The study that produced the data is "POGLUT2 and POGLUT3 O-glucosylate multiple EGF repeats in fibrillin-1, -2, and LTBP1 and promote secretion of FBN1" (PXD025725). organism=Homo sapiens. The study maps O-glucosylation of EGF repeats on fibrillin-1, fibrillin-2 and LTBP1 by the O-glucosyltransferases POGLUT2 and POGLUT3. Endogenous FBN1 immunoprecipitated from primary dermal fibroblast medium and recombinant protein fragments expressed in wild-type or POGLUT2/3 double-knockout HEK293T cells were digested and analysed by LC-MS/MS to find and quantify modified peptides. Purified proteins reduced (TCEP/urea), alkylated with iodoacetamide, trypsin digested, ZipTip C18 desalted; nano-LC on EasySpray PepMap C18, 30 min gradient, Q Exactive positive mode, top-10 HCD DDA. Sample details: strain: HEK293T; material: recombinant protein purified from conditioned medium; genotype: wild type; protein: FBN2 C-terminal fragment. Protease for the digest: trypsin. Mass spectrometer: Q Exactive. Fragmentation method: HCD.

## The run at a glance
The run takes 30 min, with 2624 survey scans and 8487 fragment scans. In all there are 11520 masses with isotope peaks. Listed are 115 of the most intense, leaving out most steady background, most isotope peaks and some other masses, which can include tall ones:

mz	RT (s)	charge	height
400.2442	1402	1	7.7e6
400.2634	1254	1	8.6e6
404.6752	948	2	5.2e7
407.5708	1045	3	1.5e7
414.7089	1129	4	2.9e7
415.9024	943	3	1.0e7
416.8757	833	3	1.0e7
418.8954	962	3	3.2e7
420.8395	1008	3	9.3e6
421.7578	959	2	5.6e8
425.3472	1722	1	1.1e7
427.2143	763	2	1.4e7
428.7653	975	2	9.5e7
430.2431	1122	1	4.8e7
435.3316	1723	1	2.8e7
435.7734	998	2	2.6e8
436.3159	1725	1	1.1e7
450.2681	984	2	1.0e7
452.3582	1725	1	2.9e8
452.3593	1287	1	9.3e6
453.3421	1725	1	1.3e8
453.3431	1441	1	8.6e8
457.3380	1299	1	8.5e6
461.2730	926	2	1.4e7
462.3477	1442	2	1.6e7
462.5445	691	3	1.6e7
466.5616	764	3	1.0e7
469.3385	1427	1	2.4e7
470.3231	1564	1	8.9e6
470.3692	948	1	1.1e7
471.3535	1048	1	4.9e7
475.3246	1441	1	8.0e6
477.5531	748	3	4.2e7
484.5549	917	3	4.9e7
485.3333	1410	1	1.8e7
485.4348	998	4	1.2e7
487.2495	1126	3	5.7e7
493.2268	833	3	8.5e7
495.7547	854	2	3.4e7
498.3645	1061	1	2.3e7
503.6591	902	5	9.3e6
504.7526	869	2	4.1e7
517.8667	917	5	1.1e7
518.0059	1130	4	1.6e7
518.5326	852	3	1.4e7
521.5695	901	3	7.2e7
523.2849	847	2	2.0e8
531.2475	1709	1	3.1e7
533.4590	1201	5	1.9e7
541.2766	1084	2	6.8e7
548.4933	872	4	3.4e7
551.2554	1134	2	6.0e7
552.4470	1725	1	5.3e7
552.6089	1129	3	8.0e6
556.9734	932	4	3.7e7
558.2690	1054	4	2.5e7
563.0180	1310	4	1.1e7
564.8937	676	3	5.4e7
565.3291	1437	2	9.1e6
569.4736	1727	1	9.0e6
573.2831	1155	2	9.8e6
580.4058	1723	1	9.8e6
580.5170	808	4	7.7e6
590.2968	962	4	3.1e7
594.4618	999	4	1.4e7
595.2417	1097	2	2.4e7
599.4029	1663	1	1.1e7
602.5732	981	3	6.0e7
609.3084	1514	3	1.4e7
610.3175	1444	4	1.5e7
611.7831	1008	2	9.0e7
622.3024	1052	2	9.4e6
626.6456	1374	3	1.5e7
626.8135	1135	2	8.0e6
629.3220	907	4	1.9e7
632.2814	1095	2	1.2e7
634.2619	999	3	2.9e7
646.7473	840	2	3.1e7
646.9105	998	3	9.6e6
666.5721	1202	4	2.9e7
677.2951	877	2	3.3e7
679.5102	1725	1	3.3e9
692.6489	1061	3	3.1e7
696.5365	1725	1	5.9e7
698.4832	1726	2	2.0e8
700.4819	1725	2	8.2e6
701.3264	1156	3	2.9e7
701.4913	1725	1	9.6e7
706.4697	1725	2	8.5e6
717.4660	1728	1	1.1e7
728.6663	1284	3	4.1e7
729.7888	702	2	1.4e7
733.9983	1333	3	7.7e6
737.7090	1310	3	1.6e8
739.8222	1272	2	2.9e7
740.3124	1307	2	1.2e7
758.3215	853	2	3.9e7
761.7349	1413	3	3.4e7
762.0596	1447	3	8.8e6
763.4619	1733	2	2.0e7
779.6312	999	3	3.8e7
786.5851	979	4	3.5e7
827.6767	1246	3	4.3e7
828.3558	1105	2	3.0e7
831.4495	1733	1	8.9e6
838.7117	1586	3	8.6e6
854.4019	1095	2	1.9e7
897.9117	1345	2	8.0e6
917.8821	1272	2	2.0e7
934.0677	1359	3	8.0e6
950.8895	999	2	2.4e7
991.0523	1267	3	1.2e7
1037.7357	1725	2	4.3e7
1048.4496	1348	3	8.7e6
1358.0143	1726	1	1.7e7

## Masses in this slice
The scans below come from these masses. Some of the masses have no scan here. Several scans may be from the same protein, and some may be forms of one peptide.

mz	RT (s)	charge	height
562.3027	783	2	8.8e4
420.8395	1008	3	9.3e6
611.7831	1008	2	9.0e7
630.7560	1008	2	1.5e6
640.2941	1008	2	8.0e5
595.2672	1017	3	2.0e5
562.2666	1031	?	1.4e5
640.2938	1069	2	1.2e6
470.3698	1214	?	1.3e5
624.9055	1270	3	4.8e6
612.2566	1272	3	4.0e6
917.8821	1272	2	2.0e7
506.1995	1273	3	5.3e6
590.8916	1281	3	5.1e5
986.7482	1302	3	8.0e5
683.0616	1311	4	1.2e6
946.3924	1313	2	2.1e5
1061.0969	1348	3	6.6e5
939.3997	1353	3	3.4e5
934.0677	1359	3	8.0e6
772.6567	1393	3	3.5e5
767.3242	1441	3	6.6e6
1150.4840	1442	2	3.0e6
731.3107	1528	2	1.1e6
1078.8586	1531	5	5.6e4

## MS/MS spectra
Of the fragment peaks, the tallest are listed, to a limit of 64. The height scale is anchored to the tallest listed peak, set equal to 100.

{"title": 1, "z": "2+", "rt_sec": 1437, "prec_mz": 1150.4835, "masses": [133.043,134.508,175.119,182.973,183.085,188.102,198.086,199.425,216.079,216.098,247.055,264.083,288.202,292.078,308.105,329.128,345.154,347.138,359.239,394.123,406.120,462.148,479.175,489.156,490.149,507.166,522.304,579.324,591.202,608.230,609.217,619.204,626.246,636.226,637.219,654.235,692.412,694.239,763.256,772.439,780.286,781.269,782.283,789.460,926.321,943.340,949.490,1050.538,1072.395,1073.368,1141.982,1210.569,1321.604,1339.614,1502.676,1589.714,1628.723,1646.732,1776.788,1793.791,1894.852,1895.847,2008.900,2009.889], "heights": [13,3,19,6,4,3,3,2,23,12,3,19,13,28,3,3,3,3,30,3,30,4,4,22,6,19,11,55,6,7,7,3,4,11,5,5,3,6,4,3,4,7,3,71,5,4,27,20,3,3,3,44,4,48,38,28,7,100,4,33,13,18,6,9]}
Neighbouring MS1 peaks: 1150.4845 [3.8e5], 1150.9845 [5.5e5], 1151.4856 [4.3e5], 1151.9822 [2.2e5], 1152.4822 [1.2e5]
Potential peptides:
  C[Carbamidomethyl]MNTFGSYEC[Carbamidomethyl]TC[Carbamidomethyl]PIGYALR	99%
Assigned peaks: 175.12 is y1+ | 288.20 is y2+ | 359.24 is y3+ | 522.30 is y4+ | 579.32 is y5+ | 692.41 is y6+ | 789.46 is y7+ | 949.49 is y8+ | 1050.54 is y9+ | 1210.57 is y10+ | 1339.61 is y11+ | 1502.68 is y12+ | 1589.71 is y13+ | 1646.73 is y14+ | 1793.79 is y15+ | 1894.85 is y16+ | 2008.90 is y17+ | 292.08 is b2+ | 406.12 is b3+ | 507.17 is b4+ | 654.24 is b5+ | 772.44 is y7-NH3+ | 1321.60 is y11-H2O+ | 1628.72 is y14-H2O+ | 489.16 is b4-H2O+ | 636.23 is b5-H2O+ | 694.24 is b6-NH3+ | 780.29 is b7-H2O+ | 781.27 is b7-NH3+ | 943.34 is b8-H2O+ | 1073.37 is b9-NH3+ | 133.04 is a1+ | 264.08 is a2+ | 479.18 is a4+ | 626.25 is a5+ | 188.10 is NT-CO internal | 198.09 is NT-H2O internal | 216.10 is NT internal | 329.13 is MNT-H2O internal | 347.14 is MNT internal | 1895.85 is y16+ 13C | 2009.89 is y17+ 13C

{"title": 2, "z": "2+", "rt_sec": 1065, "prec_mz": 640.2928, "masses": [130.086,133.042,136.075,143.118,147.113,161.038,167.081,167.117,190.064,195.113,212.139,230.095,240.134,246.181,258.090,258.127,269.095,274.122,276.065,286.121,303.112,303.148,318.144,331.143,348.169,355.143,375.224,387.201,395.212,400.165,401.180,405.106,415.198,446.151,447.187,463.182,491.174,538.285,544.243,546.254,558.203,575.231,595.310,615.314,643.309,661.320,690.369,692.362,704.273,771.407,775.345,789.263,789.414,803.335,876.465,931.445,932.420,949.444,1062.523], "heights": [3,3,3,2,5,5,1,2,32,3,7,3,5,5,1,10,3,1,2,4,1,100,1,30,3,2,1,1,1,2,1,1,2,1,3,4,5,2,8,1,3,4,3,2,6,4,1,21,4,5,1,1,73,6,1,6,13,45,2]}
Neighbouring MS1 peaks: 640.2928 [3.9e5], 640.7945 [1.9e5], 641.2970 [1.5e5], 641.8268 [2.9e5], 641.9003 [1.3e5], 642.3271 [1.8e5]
Potential peptides:
  [Carbamidomethyl]-C[Carbamidomethyl]IC[Carbamidomethyl]PPGYEVK	70%
  none of these	30%
Assigned peaks: 147.11 is y1+ | 246.18 is y2+ | 375.22 is y3+ | 538.29 is y4+ | 595.31 is y5+ | 692.36 is y6+ | 789.41 is y7+ | 395.21 is y7++ | 949.44 is y8+ | 1062.52 is y9+ | 331.14 is b2+ | 491.17 is b3+ | 130.09 is y1-NH3+ | 771.41 is y7-H2O+ | 932.42 is y8-NH3+ | 190.06 is a1+ | 303.15 is a2+ | 463.18 is a3+ | 167.12 is PP-CO internal | 195.11 is PP internal | 230.10 is C[Carbamidomethyl]P-CO internal | 258.09 is C[Carbamidomethyl]P internal | 274.12 is IC[Carbamidomethyl] internal | 318.14 is PGY internal | 355.14 is C[Carbamidomethyl]PP internal | 415.20 is PPGY internal | 447.19 is PGYE internal | 544.24 is PPGYE internal | 546.25 is PGYEV internal | 643.31 is PPGYEV internal | 133.04 is Imm-C(cam) | 136.08 is Imm-Y

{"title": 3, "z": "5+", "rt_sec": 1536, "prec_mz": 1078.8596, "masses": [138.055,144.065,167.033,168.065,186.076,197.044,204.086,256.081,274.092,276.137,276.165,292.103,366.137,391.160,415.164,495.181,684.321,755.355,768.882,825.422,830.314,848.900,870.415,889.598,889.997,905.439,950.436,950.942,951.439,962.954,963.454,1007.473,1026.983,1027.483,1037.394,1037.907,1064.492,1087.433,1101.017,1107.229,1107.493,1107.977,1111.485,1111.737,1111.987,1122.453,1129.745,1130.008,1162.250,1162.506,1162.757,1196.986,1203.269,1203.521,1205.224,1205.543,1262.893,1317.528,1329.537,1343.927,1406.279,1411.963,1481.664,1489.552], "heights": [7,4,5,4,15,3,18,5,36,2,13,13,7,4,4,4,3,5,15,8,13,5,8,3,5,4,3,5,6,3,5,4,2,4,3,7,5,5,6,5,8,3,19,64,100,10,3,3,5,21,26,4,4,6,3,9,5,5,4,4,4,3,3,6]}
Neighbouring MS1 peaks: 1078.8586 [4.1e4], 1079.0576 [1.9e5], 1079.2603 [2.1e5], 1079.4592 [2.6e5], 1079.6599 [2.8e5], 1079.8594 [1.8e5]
Potential peptides: not identified

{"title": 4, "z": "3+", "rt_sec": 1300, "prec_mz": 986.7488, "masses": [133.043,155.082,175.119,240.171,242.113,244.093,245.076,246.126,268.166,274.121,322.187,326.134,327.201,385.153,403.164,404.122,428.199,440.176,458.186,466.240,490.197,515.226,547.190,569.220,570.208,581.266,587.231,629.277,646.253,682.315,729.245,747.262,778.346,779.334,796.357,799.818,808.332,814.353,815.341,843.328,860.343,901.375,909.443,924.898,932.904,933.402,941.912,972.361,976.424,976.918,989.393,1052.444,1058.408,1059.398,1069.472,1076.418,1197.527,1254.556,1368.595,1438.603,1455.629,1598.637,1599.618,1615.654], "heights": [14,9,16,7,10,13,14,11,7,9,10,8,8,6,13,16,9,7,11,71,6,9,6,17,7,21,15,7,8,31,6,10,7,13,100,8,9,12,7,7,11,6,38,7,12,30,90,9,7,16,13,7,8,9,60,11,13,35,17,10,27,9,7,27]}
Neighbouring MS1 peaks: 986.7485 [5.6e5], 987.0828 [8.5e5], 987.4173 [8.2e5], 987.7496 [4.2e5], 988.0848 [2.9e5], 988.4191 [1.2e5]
Potential peptides:
  EDVNEC[Carbamidomethyl]LESPGIC[Carbamidomethyl]SNGQC[Carbamidomethyl]INTDGSFR	99%
Assigned peaks: 175.12 is y1+ | 322.19 is y2+ | 466.24 is y4+ | 581.27 is y5+ | 682.32 is y6+ | 796.36 is y7+ | 909.44 is y8+ | 1069.47 is y9+ | 1197.53 is y10+ | 1254.56 is y11+ | 1368.60 is y12+ | 1455.63 is y13+ | 1615.65 is y14+ | 808.33 is y14++ | 941.91 is y17++ | 245.08 is b2+ | 458.19 is b4+ | 587.23 is b5+ | 747.26 is b6+ | 860.34 is b7+ | 989.39 is b8+ | 1076.42 is b9+ | 778.35 is y7-H2O+ | 779.33 is y7-NH3+ | 1052.44 is y9-NH3+ | 1438.60 is y13-NH3+ | 1598.64 is y14-NH3+ | 799.82 is y14-NH3++ | 932.90 is y17-H2O++ | 933.40 is y17-NH3++ | 976.42 is y18-H2O++ | 976.92 is y18-NH3++ | 326.13 is b3-H2O+ | 440.18 is b4-H2O+ | 569.22 is b5-H2O+ | 570.21 is b5-NH3+ | 729.25 is b6-H2O+ | 972.36 is b8-NH3+ | 1058.41 is b9-H2O+ | 1059.40 is b9-NH3+ | 155.08 is PG internal | 242.11 is SPG internal | 244.09 is NE internal | 246.13 is C[Carbamidomethyl]L-CO internal | 268.17 is PGI internal | 274.12 is C[Carbamidomethyl]L internal | 385.15 is EC[Carbamidomethyl]L-H2O internal | 403.16 is EC[Carbamidomethyl]L internal | 404.12 is NEC[Carbamidomethyl] internal | 428.20 is PGIC[Carbamidomethyl] internal | 490.20 is C[Carbamidomethyl]LES internal | 515.23 is PGIC[Carbamidomethyl]S internal | 133.04 is Imm-C(cam)

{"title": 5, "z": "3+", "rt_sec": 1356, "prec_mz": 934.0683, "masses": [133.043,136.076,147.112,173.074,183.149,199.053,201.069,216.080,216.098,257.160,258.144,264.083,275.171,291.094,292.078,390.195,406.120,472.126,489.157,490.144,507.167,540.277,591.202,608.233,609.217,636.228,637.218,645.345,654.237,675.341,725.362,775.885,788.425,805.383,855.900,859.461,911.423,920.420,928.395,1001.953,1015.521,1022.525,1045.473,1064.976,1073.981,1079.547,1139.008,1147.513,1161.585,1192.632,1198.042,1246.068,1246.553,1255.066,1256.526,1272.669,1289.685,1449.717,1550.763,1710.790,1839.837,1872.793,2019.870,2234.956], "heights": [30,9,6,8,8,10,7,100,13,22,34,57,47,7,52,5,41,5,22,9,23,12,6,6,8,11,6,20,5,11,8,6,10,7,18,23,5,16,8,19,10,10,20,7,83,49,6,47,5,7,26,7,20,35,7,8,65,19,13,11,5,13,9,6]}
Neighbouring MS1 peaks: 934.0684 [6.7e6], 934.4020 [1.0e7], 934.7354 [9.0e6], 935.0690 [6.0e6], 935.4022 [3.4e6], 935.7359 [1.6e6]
Relative to scan 1, this peptide measures about 500.23 Da heavier. Recurring here: that scan's b2+, b3+, b4+ and b5+. Moved by the same mass: scan 1's y1+ to 675.34 (y5+ here), y2+ to 788.43 (y6+ here), y3+ to 859.46 (y7+ here), y4+ to 1022.53 (y8+ here), y5+ to 1079.55 (y9+ here).
Potential peptides:
  C[Carbamidomethyl]MNTFGSYEC[Carbamidomethyl]TC[Carbamidomethyl]PIGYALREDQK	99%
Assigned peaks: 147.11 is y1+ | 275.17 is y2+ | 390.20 is y3+ | 675.34 is y5+ | 788.43 is y6+ | 859.46 is y7+ | 1022.53 is y8+ | 1079.55 is y9+ | 540.28 is y9++ | 1192.63 is y10+ | 1289.69 is y11+ | 645.35 is y11++ | 1449.72 is y12+ | 725.36 is y12++ | 1550.76 is y13+ | 775.89 is y13++ | 1710.79 is y14+ | 855.90 is y14++ | 1839.84 is y15+ | 920.42 is y15++ | 1001.95 is y16++ | 1045.47 is y17++ | 1073.98 is y18++ | 1147.51 is y19++ | 1198.04 is y20++ | 1255.07 is y21++ | 292.08 is b2+ | 406.12 is b3+ | 507.17 is b4+ | 654.24 is b5+ | 257.16 is y2-H2O+ | 258.14 is y2-NH3+ | 911.42 is y15-H2O++ | 1064.98 is y18-H2O++ | 1139.01 is y19-NH3++ | 1246.55 is y21-NH3++ | 489.16 is b4-H2O+ | 490.14 is b4-NH3+ | 636.23 is b5-H2O+ | 133.04 is a1+ | 264.08 is a2+ | 928.40 is precursor-NH3+++ | 216.10 is NT internal | 136.08 is Imm-Y

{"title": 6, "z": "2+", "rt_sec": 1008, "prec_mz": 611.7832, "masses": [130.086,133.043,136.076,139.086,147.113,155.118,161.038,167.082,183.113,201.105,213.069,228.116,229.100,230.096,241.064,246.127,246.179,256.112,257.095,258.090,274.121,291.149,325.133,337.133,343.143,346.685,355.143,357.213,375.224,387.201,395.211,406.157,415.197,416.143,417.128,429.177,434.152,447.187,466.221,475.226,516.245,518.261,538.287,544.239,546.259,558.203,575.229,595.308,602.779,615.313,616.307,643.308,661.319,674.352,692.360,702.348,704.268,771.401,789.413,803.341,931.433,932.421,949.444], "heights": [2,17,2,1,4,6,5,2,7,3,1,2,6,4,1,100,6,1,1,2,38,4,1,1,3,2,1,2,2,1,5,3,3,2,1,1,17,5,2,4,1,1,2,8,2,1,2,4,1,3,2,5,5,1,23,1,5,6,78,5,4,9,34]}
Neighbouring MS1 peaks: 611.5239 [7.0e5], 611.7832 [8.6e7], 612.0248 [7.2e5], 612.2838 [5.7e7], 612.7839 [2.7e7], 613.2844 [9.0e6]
Potential peptides:
  C[Carbamidomethyl]IC[Carbamidomethyl]PPGYEVK	99%
Assigned peaks: 147.11 is y1+ | 246.18 is y2+ | 375.22 is y3+ | 538.29 is y4+ | 595.31 is y5+ | 692.36 is y6+ | 346.69 is y6++ | 789.41 is y7+ | 395.21 is y7++ | 949.44 is y8+ | 475.23 is y8++ | 274.12 is b2+ | 434.15 is b3+ | 130.09 is y1-NH3+ | 357.21 is y3-H2O+ | 674.35 is y6-H2O+ | 771.40 is y7-H2O+ | 931.43 is y8-H2O+ | 932.42 is y8-NH3+ | 466.22 is y8-H2O++ | 256.11 is b2-H2O+ | 416.14 is b3-H2O+ | 133.04 is a1+ | 246.13 is a2+ | 406.16 is a3+ | 602.78 is precursor-H2O++ | 230.10 is C[Carbamidomethyl]P-CO internal | 258.09 is C[Carbamidomethyl]P internal | 355.14 is C[Carbamidomethyl]PP internal | 415.20 is PPGY internal | 447.19 is PGYE internal | 544.24 is PPGYE internal | 546.26 is PGYEV internal | 643.31 is PPGYEV internal | 136.08 is Imm-Y

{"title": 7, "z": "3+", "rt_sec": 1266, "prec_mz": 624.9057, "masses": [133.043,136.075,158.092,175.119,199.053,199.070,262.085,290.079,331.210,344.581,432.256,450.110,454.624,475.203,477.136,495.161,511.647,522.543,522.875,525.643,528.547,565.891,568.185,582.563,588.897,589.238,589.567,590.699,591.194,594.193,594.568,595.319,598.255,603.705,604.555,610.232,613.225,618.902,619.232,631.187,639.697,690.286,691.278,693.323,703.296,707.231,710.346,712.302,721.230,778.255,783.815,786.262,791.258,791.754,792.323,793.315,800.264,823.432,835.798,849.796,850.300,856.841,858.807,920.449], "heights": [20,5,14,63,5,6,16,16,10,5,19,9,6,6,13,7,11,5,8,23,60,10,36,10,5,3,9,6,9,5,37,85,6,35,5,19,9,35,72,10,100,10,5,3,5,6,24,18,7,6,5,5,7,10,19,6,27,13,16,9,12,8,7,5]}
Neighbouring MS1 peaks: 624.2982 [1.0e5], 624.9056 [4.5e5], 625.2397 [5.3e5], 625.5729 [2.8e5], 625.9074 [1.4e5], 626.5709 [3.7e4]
Potential peptides: unknown

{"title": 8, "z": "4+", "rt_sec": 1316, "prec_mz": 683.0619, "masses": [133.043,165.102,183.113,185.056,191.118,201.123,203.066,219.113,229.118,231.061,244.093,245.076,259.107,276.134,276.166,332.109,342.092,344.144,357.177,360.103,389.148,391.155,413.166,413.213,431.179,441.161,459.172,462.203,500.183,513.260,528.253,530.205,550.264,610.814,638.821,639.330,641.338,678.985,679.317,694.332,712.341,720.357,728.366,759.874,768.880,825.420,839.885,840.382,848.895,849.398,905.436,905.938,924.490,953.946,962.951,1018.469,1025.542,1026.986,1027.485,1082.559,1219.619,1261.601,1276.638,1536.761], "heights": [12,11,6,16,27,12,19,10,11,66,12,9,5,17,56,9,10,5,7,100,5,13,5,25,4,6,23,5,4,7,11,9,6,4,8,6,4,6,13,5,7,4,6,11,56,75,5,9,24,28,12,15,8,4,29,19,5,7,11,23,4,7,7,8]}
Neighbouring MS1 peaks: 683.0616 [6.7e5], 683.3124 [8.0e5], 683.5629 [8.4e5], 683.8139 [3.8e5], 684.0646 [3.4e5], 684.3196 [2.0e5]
Potential peptides:
  DDEVAFQDLC[Carbamidomethyl]PYGHGTVPSLHDTR	99%
Assigned peaks: 276.17 is y2+ | 528.25 is y4+ | 641.34 is y5+ | 728.37 is y6+ | 825.42 is y7+ | 413.21 is y7++ | 924.49 is y8+ | 1025.54 is y9+ | 1082.56 is y10+ | 1219.62 is y11+ | 1276.64 is y12+ | 638.82 is y12++ | 720.36 is y13++ | 1536.76 is y14+ | 768.88 is y14++ | 848.90 is y15++ | 905.44 is y16++ | 962.95 is y17++ | 1026.99 is y18++ | 231.06 is b2+ | 360.10 is b3+ | 459.17 is b4+ | 530.21 is b5+ | 759.87 is y14-H2O++ | 839.89 is y15-H2O++ | 840.38 is y15-NH3++ | 953.95 is y17-H2O++ | 1018.47 is y18-NH3++ | 342.09 is b3-H2O+ | 441.16 is b4-H2O+ | 203.07 is a2+ | 332.11 is a3+ | 431.18 is a4+ | 183.11 is TV-H2O internal | 191.12 is AF-CO internal | 201.12 is TV internal | 219.11 is AF internal | 229.12 is EV internal | 244.09 is QD internal | 245.08 is DE internal | 276.13 is FQ internal | 344.14 is DEV internal | 357.18 is QDL internal | 389.15 is DLC[Carbamidomethyl] internal | 550.26 is PSLHD internal | 133.04 is Imm-C(cam) | 849.40 is y15++ 13C | 905.94 is y16++ 13C | 1027.49 is y18++ 13C

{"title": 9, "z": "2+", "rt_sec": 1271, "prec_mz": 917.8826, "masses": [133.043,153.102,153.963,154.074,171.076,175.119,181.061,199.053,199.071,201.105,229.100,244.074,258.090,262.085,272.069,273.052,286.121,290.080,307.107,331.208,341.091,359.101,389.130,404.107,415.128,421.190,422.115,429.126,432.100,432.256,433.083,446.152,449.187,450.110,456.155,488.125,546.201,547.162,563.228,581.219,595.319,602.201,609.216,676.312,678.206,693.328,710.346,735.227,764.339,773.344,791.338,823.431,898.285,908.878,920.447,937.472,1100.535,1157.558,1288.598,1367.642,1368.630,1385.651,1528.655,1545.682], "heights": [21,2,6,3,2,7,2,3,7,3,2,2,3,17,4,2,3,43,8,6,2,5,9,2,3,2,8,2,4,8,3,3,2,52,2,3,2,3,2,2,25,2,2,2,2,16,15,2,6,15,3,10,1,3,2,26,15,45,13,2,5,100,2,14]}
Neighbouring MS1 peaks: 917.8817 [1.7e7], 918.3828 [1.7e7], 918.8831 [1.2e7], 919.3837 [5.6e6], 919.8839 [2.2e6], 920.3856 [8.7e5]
Potential peptides:
  C[Carbamidomethyl]EC[Carbamidomethyl]PMGYNLDYTGVR	99%
Assigned peaks: 175.12 is y1+ | 331.21 is y3+ | 432.26 is y4+ | 595.32 is y5+ | 710.35 is y6+ | 823.43 is y7+ | 937.47 is y8+ | 1100.54 is y9+ | 1157.56 is y10+ | 1288.60 is y11+ | 1385.65 is y12+ | 693.33 is y12++ | 1545.68 is y13+ | 773.34 is y13++ | 290.08 is b2+ | 450.11 is b3+ | 547.16 is b4+ | 678.21 is b5+ | 735.23 is b6+ | 898.29 is b7+ | 920.45 is y8-NH3+ | 1367.64 is y12-H2O+ | 1368.63 is y12-NH3+ | 1528.66 is y13-NH3+ | 764.34 is y13-H2O++ | 272.07 is b2-H2O+ | 432.10 is b3-H2O+ | 133.04 is a1+ | 262.09 is a2+ | 422.12 is a3+ | 908.88 is precursor-H2O++ | 201.11 is PM-CO internal | 229.10 is PM internal | 258.09 is C[Carbamidomethyl]P internal | 286.12 is PMG internal | 389.13 is C[Carbamidomethyl]PM internal | 446.15 is C[Carbamidomethyl]PMG internal | 449.19 is PMGY internal | 563.23 is PMGYN internal | 676.31 is PMGYNL internal

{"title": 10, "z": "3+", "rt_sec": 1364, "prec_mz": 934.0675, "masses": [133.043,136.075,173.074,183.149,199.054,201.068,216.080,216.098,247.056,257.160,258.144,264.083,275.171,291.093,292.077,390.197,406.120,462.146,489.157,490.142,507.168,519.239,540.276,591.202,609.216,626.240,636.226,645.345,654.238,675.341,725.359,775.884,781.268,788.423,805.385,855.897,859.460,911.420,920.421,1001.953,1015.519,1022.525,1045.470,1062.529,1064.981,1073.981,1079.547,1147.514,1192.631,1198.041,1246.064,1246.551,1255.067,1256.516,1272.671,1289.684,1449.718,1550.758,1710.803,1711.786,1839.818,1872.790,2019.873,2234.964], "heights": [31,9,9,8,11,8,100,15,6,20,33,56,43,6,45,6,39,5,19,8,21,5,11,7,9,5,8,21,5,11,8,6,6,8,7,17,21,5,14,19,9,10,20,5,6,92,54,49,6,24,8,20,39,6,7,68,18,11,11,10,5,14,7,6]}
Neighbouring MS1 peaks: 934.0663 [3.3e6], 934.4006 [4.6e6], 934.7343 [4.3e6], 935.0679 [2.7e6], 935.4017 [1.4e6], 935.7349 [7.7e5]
The same precursor as scan 5 and at about the same time. Recurring here: scan 5's y15+, y15++, y16++, y17++, y18++, y19++, y20++ and y21++.
Potential peptides:
  C[Carbamidomethyl]MNTFGSYEC[Carbamidomethyl]TC[Carbamidomethyl]PIGYALREDQK	99%
Assigned peaks: 275.17 is y2+ | 390.20 is y3+ | 519.24 is y4+ | 675.34 is y5+ | 788.42 is y6+ | 859.46 is y7+ | 1022.53 is y8+ | 1079.55 is y9+ | 540.28 is y9++ | 1192.63 is y10+ | 1289.68 is y11+ | 645.35 is y11++ | 1449.72 is y12+ | 725.36 is y12++ | 1550.76 is y13+ | 775.88 is y13++ | 1710.80 is y14+ | 855.90 is y14++ | 1839.82 is y15+ | 920.42 is y15++ | 1001.95 is y16++ | 1045.47 is y17++ | 1073.98 is y18++ | 1147.51 is y19++ | 1198.04 is y20++ | 1255.07 is y21++ | 292.08 is b2+ | 406.12 is b3+ | 507.17 is b4+ | 654.24 is b5+ | 257.16 is y2-H2O+ | 258.14 is y2-NH3+ | 1062.53 is y9-NH3+ | 911.42 is y15-H2O++ | 1064.98 is y18-H2O++ | 1246.06 is y21-H2O++ | 1246.55 is y21-NH3++ | 489.16 is b4-H2O+ | 490.14 is b4-NH3+ | 636.23 is b5-H2O+ | 781.27 is b7-NH3+ | 133.04 is a1+ | 264.08 is a2+ | 626.24 is a5+ | 216.10 is NT internal | 136.08 is Imm-Y

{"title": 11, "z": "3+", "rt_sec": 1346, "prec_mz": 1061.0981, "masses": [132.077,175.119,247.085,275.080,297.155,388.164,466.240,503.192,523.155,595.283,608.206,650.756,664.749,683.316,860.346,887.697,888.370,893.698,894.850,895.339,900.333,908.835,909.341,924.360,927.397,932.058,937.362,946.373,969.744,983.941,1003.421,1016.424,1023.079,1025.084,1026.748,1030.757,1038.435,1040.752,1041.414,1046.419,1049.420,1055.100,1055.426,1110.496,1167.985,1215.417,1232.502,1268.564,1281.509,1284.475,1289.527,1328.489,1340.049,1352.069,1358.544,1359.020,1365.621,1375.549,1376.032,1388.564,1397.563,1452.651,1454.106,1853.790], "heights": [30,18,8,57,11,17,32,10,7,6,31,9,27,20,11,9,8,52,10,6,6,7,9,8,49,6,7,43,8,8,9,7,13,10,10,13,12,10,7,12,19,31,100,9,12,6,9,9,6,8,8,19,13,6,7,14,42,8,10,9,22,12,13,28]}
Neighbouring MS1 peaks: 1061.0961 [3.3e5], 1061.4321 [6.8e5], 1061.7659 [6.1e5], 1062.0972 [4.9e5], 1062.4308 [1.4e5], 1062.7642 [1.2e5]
Potential peptides: none found

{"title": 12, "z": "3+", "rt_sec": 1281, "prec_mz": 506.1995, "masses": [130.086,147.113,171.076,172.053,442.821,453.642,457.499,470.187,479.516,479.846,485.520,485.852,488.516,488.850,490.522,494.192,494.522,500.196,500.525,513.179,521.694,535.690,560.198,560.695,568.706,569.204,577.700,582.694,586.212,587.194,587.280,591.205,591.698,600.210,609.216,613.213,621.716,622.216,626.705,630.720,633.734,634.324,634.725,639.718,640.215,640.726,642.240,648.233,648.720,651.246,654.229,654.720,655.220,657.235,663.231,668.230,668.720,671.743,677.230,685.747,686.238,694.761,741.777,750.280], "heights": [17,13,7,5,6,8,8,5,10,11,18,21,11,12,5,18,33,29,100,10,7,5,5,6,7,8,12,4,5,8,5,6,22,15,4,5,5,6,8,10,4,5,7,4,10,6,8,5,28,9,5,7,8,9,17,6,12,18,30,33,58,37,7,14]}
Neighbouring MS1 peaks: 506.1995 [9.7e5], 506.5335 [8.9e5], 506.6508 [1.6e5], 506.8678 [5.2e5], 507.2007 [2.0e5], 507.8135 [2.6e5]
Potential peptides: unknown

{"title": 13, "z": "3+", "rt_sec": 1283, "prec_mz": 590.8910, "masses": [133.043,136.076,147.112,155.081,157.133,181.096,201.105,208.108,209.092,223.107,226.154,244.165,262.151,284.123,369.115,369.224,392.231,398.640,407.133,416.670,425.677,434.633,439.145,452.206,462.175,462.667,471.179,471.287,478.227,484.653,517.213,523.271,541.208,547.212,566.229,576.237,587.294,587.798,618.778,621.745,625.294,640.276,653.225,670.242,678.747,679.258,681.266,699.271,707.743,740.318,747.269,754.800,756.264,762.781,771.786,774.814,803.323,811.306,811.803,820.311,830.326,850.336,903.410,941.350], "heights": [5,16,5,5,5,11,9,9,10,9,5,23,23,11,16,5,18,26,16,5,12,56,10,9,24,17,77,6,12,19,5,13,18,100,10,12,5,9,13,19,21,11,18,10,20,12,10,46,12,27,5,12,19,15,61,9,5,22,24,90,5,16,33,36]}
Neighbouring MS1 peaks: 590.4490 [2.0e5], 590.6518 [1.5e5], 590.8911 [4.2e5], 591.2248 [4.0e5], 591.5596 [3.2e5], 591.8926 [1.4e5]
Potential peptides:
  MPGEGWGDPC[Carbamidomethyl]ELC[Carbamidomethyl]PK with a calcium ion in place of two protons (+37.947 Da); the site is not settled	40%
  none of these	60%
Assigned peaks: 147.11 is y1+ | 244.17 is y2+ | 903.41 is y7+ | 452.21 is y7++ | 678.75 is y11++ | 771.79 is y13++ | 820.31 is y14++ | 547.21 is y14+++ | 226.15 is y2-H2O+ | 670.24 is y11-NH3++ | 762.78 is y13-H2O++ | 811.31 is y14-H2O++ | 811.80 is y14-NH3++ | 201.11 is a2+ | 284.12 is PGE internal | 133.04 is Imm-C(cam)

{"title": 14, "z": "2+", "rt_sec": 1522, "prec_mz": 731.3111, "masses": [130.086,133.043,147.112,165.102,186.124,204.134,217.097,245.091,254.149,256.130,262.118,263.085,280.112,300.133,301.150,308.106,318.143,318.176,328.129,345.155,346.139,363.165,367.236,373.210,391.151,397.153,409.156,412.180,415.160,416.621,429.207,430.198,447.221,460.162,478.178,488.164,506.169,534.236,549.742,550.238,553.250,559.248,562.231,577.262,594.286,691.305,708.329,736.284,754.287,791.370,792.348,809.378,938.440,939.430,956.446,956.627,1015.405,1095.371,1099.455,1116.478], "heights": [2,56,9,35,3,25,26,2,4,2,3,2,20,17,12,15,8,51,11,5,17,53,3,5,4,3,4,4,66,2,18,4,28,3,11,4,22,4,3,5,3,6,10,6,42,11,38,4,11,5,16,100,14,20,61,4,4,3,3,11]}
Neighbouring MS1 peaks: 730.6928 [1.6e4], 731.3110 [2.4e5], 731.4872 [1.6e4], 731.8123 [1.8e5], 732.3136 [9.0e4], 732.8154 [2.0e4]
Potential peptides:
  [Gln->pyro-Glu]-QSFC[Carbamidomethyl]FTNFENGK	99%
Assigned peaks: 147.11 is y1+ | 204.13 is y2+ | 318.18 is y3+ | 447.22 is y4+ | 594.29 is y5+ | 708.33 is y6+ | 809.38 is y7+ | 956.45 is y8+ | 1116.48 is y9+ | 346.14 is b3+ | 506.17 is b4+ | 754.29 is b6+ | 1015.41 is b8+ | 130.09 is y1-NH3+ | 186.12 is y2-H2O+ | 301.15 is y3-NH3+ | 429.21 is y4-H2O+ | 430.20 is y4-NH3+ | 577.26 is y5-NH3+ | 691.31 is y6-NH3+ | 791.37 is y7-H2O+ | 792.35 is y7-NH3+ | 938.44 is y8-H2O+ | 939.43 is y8-NH3+ | 1099.46 is y9-NH3+ | 549.74 is y9-H2O++ | 328.13 is b3-H2O+ | 488.16 is b4-H2O+ | 736.28 is b6-H2O+ | 318.14 is a3+ | 478.18 is a4+ | 262.12 is NF internal | 280.11 is FC[Carbamidomethyl]-CO internal | 308.11 is FC[Carbamidomethyl] internal | 345.16 is FTN-H2O internal | 363.17 is FTN internal | 409.16 is C[Carbamidomethyl]FT internal | 133.04 is Imm-C(cam)

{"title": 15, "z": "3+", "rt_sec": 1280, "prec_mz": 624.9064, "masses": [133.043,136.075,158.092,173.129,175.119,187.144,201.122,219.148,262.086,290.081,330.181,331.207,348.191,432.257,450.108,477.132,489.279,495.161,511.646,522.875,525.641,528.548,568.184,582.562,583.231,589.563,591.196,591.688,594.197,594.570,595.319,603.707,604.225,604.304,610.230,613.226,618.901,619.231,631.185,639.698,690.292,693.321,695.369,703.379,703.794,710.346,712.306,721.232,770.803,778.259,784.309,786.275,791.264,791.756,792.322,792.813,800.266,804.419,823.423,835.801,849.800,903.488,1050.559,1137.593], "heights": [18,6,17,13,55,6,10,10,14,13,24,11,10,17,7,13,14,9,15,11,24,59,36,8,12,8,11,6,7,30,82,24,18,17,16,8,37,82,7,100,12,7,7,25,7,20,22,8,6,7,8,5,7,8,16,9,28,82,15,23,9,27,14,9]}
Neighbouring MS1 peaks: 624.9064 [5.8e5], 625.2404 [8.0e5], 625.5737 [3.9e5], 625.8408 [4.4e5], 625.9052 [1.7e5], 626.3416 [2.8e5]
Potential peptides: unidentified

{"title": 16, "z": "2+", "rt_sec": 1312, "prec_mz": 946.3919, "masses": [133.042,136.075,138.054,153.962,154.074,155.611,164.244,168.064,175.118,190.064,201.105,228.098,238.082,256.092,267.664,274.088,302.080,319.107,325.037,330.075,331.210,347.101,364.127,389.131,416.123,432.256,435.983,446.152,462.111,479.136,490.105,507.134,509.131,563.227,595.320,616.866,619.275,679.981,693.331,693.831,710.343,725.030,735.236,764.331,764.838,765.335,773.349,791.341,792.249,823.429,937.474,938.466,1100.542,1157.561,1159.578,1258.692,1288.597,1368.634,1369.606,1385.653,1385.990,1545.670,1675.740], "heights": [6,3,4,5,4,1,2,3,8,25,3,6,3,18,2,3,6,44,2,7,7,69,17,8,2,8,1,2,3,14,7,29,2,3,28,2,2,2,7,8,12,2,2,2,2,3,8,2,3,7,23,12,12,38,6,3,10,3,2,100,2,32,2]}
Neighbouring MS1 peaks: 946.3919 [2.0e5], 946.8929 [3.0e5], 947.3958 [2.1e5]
Relative to scan 9, the neutral mass is about 57.02 Da heavier. Shared peaks include scan 9's y8+, y9+, y10+, y11+, y12+, y12++, y13+ and y13++. Moved by the same mass: scan 9's b2+ to 347.10, b3+ to 507.13, b6+ to 792.25.
Potential peptides:
  [Carbamidomethyl]-C[Carbamidomethyl]EC[Carbamidomethyl]PMGYNLDYTGVR	55%
  C[Carbamidomethyl]E[Carbamidomethyl]C[Carbamidomethyl]PMGYNLDYTGVR	20%
  none of these	25%
These differ only in where the modification sits.
Assigned peaks, assuming the first: 175.12 is y1+ | 331.21 is y3+ | 432.26 is y4+ | 595.32 is y5+ | 710.34 is y6+ | 823.43 is y7+ | 937.47 is y8+ | 1100.54 is y9+ | 1157.56 is y10+ | 1288.60 is y11+ | 1385.65 is y12+ | 693.33 is y12++ | 1545.67 is y13+ | 773.35 is y13++ | 347.10 is b2+ | 507.13 is b3+ | 792.25 is b6+ | 1368.63 is y12-NH3+ | 764.33 is y13-H2O++ | 764.84 is y13-NH3++ | 190.06 is a1+ | 319.11 is a2+ | 479.14 is a3+ | 389.13 is C[Carbamidomethyl]PM internal | 446.15 is C[Carbamidomethyl]PMG internal | 563.23 is PMGYN internal | 133.04 is Imm-C(cam) | 136.08 is Imm-Y | 693.83 is y12++ 13C | 765.34 is y13-NH3++ 13C

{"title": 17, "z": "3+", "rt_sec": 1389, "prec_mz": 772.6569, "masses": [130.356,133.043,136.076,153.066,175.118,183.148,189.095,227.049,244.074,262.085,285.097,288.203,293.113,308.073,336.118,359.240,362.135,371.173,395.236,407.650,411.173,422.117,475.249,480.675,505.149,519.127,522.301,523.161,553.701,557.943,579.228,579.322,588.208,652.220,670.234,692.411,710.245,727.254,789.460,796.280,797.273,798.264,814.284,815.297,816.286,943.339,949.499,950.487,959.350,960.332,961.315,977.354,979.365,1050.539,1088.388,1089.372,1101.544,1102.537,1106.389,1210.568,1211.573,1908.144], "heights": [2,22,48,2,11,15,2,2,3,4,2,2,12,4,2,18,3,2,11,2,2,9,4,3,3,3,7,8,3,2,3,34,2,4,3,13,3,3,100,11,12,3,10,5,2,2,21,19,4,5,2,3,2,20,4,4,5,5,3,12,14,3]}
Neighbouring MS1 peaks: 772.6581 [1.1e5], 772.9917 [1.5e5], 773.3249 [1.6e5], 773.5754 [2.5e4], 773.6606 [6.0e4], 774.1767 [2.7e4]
Against scan 1, the neutral mass is about 16.00 Da heavier. Shared peaks include scan 1's y3+, y4+, y5+, y6+, y7+, y8+, y9+ and y10+. Shifted by that mass: scan 1's b2+ to 308.07, b3+ to 422.12, b4+ to 523.16, b5+ to 670.23.
Potential peptides:
  C[Carbamidomethyl]M[Oxidation]NTFGSYEC[Carbamidomethyl]TC[Carbamidomethyl]PIGYALR	99%
Assigned peaks: 175.12 is y1+ | 288.20 is y2+ | 359.24 is y3+ | 522.30 is y4+ | 579.32 is y5+ | 692.41 is y6+ | 789.46 is y7+ | 395.24 is y7++ | 949.50 is y8+ | 475.25 is y8++ | 1050.54 is y9+ | 1210.57 is y10+ | 308.07 is b2+ | 422.12 is b3+ | 523.16 is b4+ | 670.23 is b5+ | 727.25 is b6+ | 814.28 is b7+ | 977.35 is b8+ | 1106.39 is b9+ | 244.07 is b2-CH4SO+ | 505.15 is b4-H2O+ | 652.22 is b5-H2O+ | 796.28 is b7-H2O+ | 959.35 is b8-H2O+ | 960.33 is b8-NH3+ | 1088.39 is b9-H2O+ | 1089.37 is b9-NH3+ | 133.04 is a1+ | 262.09 is M[Oxidation]N internal | 293.11 is YE internal | 371.17 is C[Carbamidomethyl]PI internal | 136.08 is Imm-Y | 1211.57 is y10+ 13C

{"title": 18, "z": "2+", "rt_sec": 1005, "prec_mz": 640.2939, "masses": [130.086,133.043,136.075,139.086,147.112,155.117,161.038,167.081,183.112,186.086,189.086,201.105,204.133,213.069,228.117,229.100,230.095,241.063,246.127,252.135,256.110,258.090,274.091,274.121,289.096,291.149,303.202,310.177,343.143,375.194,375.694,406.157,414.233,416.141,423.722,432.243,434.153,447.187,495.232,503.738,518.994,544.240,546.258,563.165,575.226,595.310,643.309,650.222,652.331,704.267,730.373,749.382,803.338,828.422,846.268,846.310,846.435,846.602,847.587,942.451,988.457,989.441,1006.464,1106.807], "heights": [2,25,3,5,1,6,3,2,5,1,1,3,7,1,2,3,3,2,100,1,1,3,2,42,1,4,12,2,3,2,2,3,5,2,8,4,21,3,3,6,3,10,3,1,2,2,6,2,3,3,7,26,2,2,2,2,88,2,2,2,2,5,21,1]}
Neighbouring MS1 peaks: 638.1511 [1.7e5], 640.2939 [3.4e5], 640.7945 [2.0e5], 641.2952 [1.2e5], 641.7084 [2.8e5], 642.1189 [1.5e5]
Relative to scan 6, the neutral mass is about 57.02 Da heavier. Shared peaks include scan 6's b2+ and b3+. Moved by the same mass: that scan's y1+ to 204.13, y2+ to 303.20, y3+ to 432.24, y4+ to 595.31, y5+ to 652.33.
Potential peptides:
  C[Carbamidomethyl]IC[Carbamidomethyl]PPGYEVK[Carbamidomethyl]	55%
  C[Carbamidomethyl]IC[Carbamidomethyl]PPGYE[Carbamidomethyl]VK	5%
  none of these	40%
These differ only in where the modification sits.
Assigned peaks, assuming the first: 204.13 is y1+ | 303.20 is y2+ | 432.24 is y3+ | 595.31 is y4+ | 652.33 is y5+ | 749.38 is y6+ | 375.19 is y6++ | 846.44 is y7+ | 423.72 is y7++ | 1006.46 is y8+ | 503.74 is y8++ | 274.12 is b2+ | 434.15 is b3+ | 414.23 is y3-H2O+ | 828.42 is y7-H2O+ | 988.46 is y8-H2O+ | 989.44 is y8-NH3+ | 256.11 is b2-H2O+ | 416.14 is b3-H2O+ | 133.04 is a1+ | 246.13 is a2+ | 406.16 is a3+ | 230.10 is C[Carbamidomethyl]P-CO internal | 252.14 is PPG internal | 258.09 is C[Carbamidomethyl]P internal | 447.19 is PGYE internal | 544.24 is PPGYE internal | 546.26 is PGYEV internal | 643.31 is PPGYEV internal | 136.08 is Imm-Y

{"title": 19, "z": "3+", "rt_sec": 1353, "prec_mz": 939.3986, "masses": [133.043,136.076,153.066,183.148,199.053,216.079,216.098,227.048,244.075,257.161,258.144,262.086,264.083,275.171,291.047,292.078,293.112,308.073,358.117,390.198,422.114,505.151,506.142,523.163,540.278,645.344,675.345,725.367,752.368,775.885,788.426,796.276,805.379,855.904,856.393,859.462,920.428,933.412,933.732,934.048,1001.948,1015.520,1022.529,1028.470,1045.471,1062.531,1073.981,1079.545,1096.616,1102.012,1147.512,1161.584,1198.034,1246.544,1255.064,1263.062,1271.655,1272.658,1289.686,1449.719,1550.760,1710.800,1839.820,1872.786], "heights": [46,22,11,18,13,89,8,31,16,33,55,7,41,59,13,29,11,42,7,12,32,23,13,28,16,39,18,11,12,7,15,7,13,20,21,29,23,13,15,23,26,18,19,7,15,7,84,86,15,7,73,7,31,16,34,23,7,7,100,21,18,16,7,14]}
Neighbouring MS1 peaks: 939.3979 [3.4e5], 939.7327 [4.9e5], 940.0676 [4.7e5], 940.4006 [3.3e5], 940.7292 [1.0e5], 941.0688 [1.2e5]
Relative to scan 5, the neutral mass is about 15.99 Da heavier. The peaks in common include scan 5's y15+, y15++, y16++, y17++, y18++, y19++, y20++ and y21++. Shifted by that mass: that scan's b2+ to 308.07, b3+ to 422.11, b4+ to 523.16.
Potential peptides:
  C[Carbamidomethyl]M[Oxidation]NTFGSYEC[Carbamidomethyl]TC[Carbamidomethyl]PIGYALREDQK	99%
Assigned peaks: 275.17 is y2+ | 390.20 is y3+ | 675.35 is y5+ | 788.43 is y6+ | 859.46 is y7+ | 1022.53 is y8+ | 1079.55 is y9+ | 540.28 is y9++ | 1289.69 is y11+ | 645.34 is y11++ | 1449.72 is y12+ | 725.37 is y12++ | 1550.76 is y13+ | 775.89 is y13++ | 1710.80 is y14+ | 855.90 is y14++ | 1839.82 is y15+ | 920.43 is y15++ | 1001.95 is y16++ | 1045.47 is y17++ | 1073.98 is y18++ | 1147.51 is y19++ | 1198.03 is y20++ | 1255.06 is y21++ | 308.07 is b2+ | 422.11 is b3+ | 523.16 is b4+ | 257.16 is y2-H2O+ | 258.14 is y2-NH3+ | 1062.53 is y9-NH3+ | 1272.66 is y11-NH3+ | 1246.54 is y21-NH3++ | 244.08 is b2-CH4SO+ | 358.12 is b3-CH4SO+ | 505.15 is b4-H2O+ | 506.14 is b4-NH3+ | 796.28 is b7-H2O+ | 133.04 is a1+ | 933.73 is precursor-NH3+++ | 216.10 is NT internal | 262.09 is M[Oxidation]N internal | 293.11 is YE internal | 136.08 is Imm-Y

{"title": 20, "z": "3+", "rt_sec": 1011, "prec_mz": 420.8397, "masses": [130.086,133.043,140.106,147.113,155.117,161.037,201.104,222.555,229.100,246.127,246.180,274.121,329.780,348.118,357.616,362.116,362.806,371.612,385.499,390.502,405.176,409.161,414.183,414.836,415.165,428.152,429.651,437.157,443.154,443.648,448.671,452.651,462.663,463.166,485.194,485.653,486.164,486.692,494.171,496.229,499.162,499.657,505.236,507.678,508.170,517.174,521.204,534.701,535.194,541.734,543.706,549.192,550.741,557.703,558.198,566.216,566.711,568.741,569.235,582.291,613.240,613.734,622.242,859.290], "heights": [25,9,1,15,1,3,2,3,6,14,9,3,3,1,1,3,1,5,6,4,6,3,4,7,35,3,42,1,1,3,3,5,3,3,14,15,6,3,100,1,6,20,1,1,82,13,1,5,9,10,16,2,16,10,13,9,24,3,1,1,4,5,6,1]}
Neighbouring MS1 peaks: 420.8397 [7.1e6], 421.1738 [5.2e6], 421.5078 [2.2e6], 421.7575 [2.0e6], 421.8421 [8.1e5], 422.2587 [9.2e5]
Relative to scan 6, this peptide measures about 37.95 Da heavier. Shared peaks include scan 6's b2+, y1+ and y2+. Moved by the same mass, divided by the ion's charge: scan 6's y7++ to 414.18.
Potential peptides:
  C[Carbamidomethyl]IC[Carbamidomethyl]PPGYEVK + a calcium ion in place of two protons (+37.947 Da) (site open)	90%
Assigned peaks: 147.11 is y1+ | 246.18 is y2+ | 414.18 is y7++ | 550.74 is y9++ | 274.12 is b2+ | 130.09 is y1-NH3+ | 405.18 is y7-H2O++ | 485.19 is y8-H2O++ | 541.73 is y9-H2O++ | 133.04 is a1+ | 246.13 is a2+ | 414.84 is precursor-H2O+++ | 415.17 is precursor-NH3+++

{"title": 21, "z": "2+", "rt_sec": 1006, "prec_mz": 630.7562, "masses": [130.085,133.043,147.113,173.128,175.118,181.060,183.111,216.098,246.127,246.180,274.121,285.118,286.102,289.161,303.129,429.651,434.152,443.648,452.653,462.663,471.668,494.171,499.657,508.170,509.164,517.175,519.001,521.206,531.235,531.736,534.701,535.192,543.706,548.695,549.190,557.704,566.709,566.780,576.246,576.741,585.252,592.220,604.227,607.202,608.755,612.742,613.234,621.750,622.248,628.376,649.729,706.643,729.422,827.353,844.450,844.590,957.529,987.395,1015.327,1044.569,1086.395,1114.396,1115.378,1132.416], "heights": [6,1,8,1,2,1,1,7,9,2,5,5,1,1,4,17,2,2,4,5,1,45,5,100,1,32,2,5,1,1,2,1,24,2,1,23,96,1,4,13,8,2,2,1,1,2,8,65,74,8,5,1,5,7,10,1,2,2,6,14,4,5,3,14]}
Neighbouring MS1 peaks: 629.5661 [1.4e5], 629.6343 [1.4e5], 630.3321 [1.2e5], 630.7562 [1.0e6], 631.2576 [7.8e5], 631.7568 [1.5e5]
Potential peptides: not identified

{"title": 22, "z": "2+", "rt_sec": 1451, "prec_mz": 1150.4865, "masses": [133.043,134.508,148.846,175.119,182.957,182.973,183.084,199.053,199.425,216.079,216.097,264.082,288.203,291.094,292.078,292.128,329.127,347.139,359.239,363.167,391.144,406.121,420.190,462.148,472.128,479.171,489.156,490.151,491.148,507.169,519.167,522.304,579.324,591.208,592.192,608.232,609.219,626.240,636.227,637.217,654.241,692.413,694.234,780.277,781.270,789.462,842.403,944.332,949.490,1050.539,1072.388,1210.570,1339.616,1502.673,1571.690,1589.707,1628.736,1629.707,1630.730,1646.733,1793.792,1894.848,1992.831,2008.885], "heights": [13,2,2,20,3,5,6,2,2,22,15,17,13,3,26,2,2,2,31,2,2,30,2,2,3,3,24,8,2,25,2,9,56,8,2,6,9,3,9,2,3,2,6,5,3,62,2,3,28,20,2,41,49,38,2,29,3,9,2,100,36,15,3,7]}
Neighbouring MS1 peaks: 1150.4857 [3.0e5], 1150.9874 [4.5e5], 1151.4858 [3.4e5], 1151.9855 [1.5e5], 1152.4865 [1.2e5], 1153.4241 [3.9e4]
Same precursor as scan 1 and at about the same time. Recurring here: scan 1's y10+, y11+, y12+, y13+, y14+, y15+, y16+ and y17+.
Potential peptides:
  C[Carbamidomethyl]MNTFGSYEC[Carbamidomethyl]TC[Carbamidomethyl]PIGYALR	99%
Assigned peaks: 175.12 is y1+ | 288.20 is y2+ | 359.24 is y3+ | 522.30 is y4+ | 579.32 is y5+ | 692.41 is y6+ | 789.46 is y7+ | 949.49 is y8+ | 1050.54 is y9+ | 1210.57 is y10+ | 1339.62 is y11+ | 1502.67 is y12+ | 1589.71 is y13+ | 1646.73 is y14+ | 1793.79 is y15+ | 1894.85 is y16+ | 2008.89 is y17+ | 292.08 is b2+ | 406.12 is b3+ | 507.17 is b4+ | 654.24 is b5+ | 1571.69 is y13-H2O+ | 1629.71 is y14-NH3+ | 489.16 is b4-H2O+ | 636.23 is b5-H2O+ | 637.22 is b5-NH3+ | 694.23 is b6-NH3+ | 780.28 is b7-H2O+ | 781.27 is b7-NH3+ | 944.33 is b8-NH3+ | 1072.39 is b9-H2O+ | 133.04 is a1+ | 264.08 is a2+ | 479.17 is a4+ | 626.24 is a5+ | 216.10 is NT internal | 292.13 is FGS internal | 329.13 is MNT-H2O internal | 347.14 is MNT internal | 363.17 is NTF internal | 420.19 is NTFG internal | 519.17 is C[Carbamidomethyl]TC[Carbamidomethyl]P internal

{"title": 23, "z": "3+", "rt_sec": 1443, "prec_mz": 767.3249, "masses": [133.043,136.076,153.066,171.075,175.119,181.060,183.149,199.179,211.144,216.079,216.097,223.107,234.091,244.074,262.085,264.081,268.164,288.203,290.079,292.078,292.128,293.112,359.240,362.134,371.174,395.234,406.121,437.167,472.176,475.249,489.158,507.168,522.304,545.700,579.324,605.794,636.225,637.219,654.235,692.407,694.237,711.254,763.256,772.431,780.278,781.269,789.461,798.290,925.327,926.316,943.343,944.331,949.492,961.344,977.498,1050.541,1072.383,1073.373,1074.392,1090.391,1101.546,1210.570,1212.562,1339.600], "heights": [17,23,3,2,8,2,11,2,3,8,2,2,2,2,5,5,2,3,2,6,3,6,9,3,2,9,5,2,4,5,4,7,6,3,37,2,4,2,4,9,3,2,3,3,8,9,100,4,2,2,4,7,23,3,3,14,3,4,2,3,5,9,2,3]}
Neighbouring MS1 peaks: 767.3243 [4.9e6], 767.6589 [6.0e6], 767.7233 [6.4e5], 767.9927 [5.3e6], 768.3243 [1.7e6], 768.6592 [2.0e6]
The same neutral mass as scan 1, in a different charge state and at about the same time. The peaks in common include scan 1's y4+, y5+, y6+, y7+, y8+, y9+, y10+ and y11+.
Potential peptides:
  C[Carbamidomethyl]MNTFGSYEC[Carbamidomethyl]TC[Carbamidomethyl]PIGYALR	99%
Assigned peaks: 175.12 is y1+ | 288.20 is y2+ | 359.24 is y3+ | 522.30 is y4+ | 579.32 is y5+ | 692.41 is y6+ | 789.46 is y7+ | 395.23 is y7++ | 949.49 is y8+ | 475.25 is y8++ | 1050.54 is y9+ | 1210.57 is y10+ | 605.79 is y10++ | 1339.60 is y11+ | 292.08 is b2+ | 406.12 is b3+ | 507.17 is b4+ | 654.24 is b5+ | 711.25 is b6+ | 798.29 is b7+ | 1090.39 is b9+ | 772.43 is y7-NH3+ | 489.16 is b4-H2O+ | 636.23 is b5-H2O+ | 694.24 is b6-NH3+ | 780.28 is b7-H2O+ | 781.27 is b7-NH3+ | 943.34 is b8-H2O+ | 944.33 is b8-NH3+ | 1072.38 is b9-H2O+ | 1073.37 is b9-NH3+ | 133.04 is a1+ | 264.08 is a2+ | 183.15 is PI-CO internal | 211.14 is PI internal | 216.10 is NT internal | 234.09 is C[Carbamidomethyl]T-CO internal | 244.07 is C[Carbamidomethyl]T-H2O internal | 262.09 is C[Carbamidomethyl]T internal | 268.16 is PIG internal | 290.08 is EC[Carbamidomethyl] internal | 292.13 is FGS internal | 293.11 is YE internal | 371.17 is C[Carbamidomethyl]PI internal | 437.17 is GSYE internal | 136.08 is Imm-Y

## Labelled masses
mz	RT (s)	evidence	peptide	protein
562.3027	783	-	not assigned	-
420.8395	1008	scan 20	C[Carbamidomethyl]IC[Carbamidomethyl]PPGYEVK with a calcium ion in place of two protons (+37.947 Da); the site is not settled	FBN2
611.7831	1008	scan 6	C[Carbamidomethyl]IC[Carbamidomethyl]PPGYEVK	FBN2
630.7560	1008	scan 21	not assigned	-
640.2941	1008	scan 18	C[Carbamidomethyl]IC[Carbamidomethyl]PPGYEVK[Carbamidomethyl] (uncertain)	FBN2, if the peptide is right
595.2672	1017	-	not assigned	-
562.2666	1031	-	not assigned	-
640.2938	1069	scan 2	[Carbamidomethyl]-C[Carbamidomethyl]IC[Carbamidomethyl]PPGYEVK (uncertain)	FBN2, if the peptide is right
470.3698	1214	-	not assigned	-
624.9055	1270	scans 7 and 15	not assigned	-
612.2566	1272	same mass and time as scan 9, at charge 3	C[Carbamidomethyl]EC[Carbamidomethyl]PMGYNLDYTGVR	FBN2
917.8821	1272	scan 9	C[Carbamidomethyl]EC[Carbamidomethyl]PMGYNLDYTGVR	FBN2
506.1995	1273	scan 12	not assigned	-
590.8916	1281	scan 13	MPGEGWGDPC[Carbamidomethyl]ELC[Carbamidomethyl]PK with a calcium ion in place of two protons (+37.947 Da) (unlocalised) (only a guess)	FBN2, if the peptide is right
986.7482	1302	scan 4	EDVNEC[Carbamidomethyl]LESPGIC[Carbamidomethyl]SNGQC[Carbamidomethyl]INTDGSFR	FBN2
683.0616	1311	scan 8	DDEVAFQDLC[Carbamidomethyl]PYGHGTVPSLHDTR	FBN2
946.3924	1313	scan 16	[Carbamidomethyl]-C[Carbamidomethyl]EC[Carbamidomethyl]PMGYNLDYTGVR (uncertain)	FBN2, if the peptide is right
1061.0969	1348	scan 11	not assigned	-
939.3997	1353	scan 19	C[Carbamidomethyl]M[Oxidation]NTFGSYEC[Carbamidomethyl]TC[Carbamidomethyl]PIGYALREDQK	FBN2
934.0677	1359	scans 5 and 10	C[Carbamidomethyl]MNTFGSYEC[Carbamidomethyl]TC[Carbamidomethyl]PIGYALREDQK	FBN2
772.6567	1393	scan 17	C[Carbamidomethyl]M[Oxidation]NTFGSYEC[Carbamidomethyl]TC[Carbamidomethyl]PIGYALR	FBN2
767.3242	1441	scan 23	C[Carbamidomethyl]MNTFGSYEC[Carbamidomethyl]TC[Carbamidomethyl]PIGYALR	FBN2
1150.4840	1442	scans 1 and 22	C[Carbamidomethyl]MNTFGSYEC[Carbamidomethyl]TC[Carbamidomethyl]PIGYALR	FBN2
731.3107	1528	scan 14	[Gln->pyro-Glu]-QSFC[Carbamidomethyl]FTNFENGK	FBN2
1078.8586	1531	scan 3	not assigned	-

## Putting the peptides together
- Scans 1, 4, 5, 6, 8, 9, 10, 14, 17, 19, 20, 22 and 23: 7 peptides of Fibrillin-2 (FBN2, P35556). These scans cover residues 2041-2050, 2101-2112, 2146-2210 and 2268-2290 of its 2912 residues. Scans 2, 13, 16 and 18 may belong here too.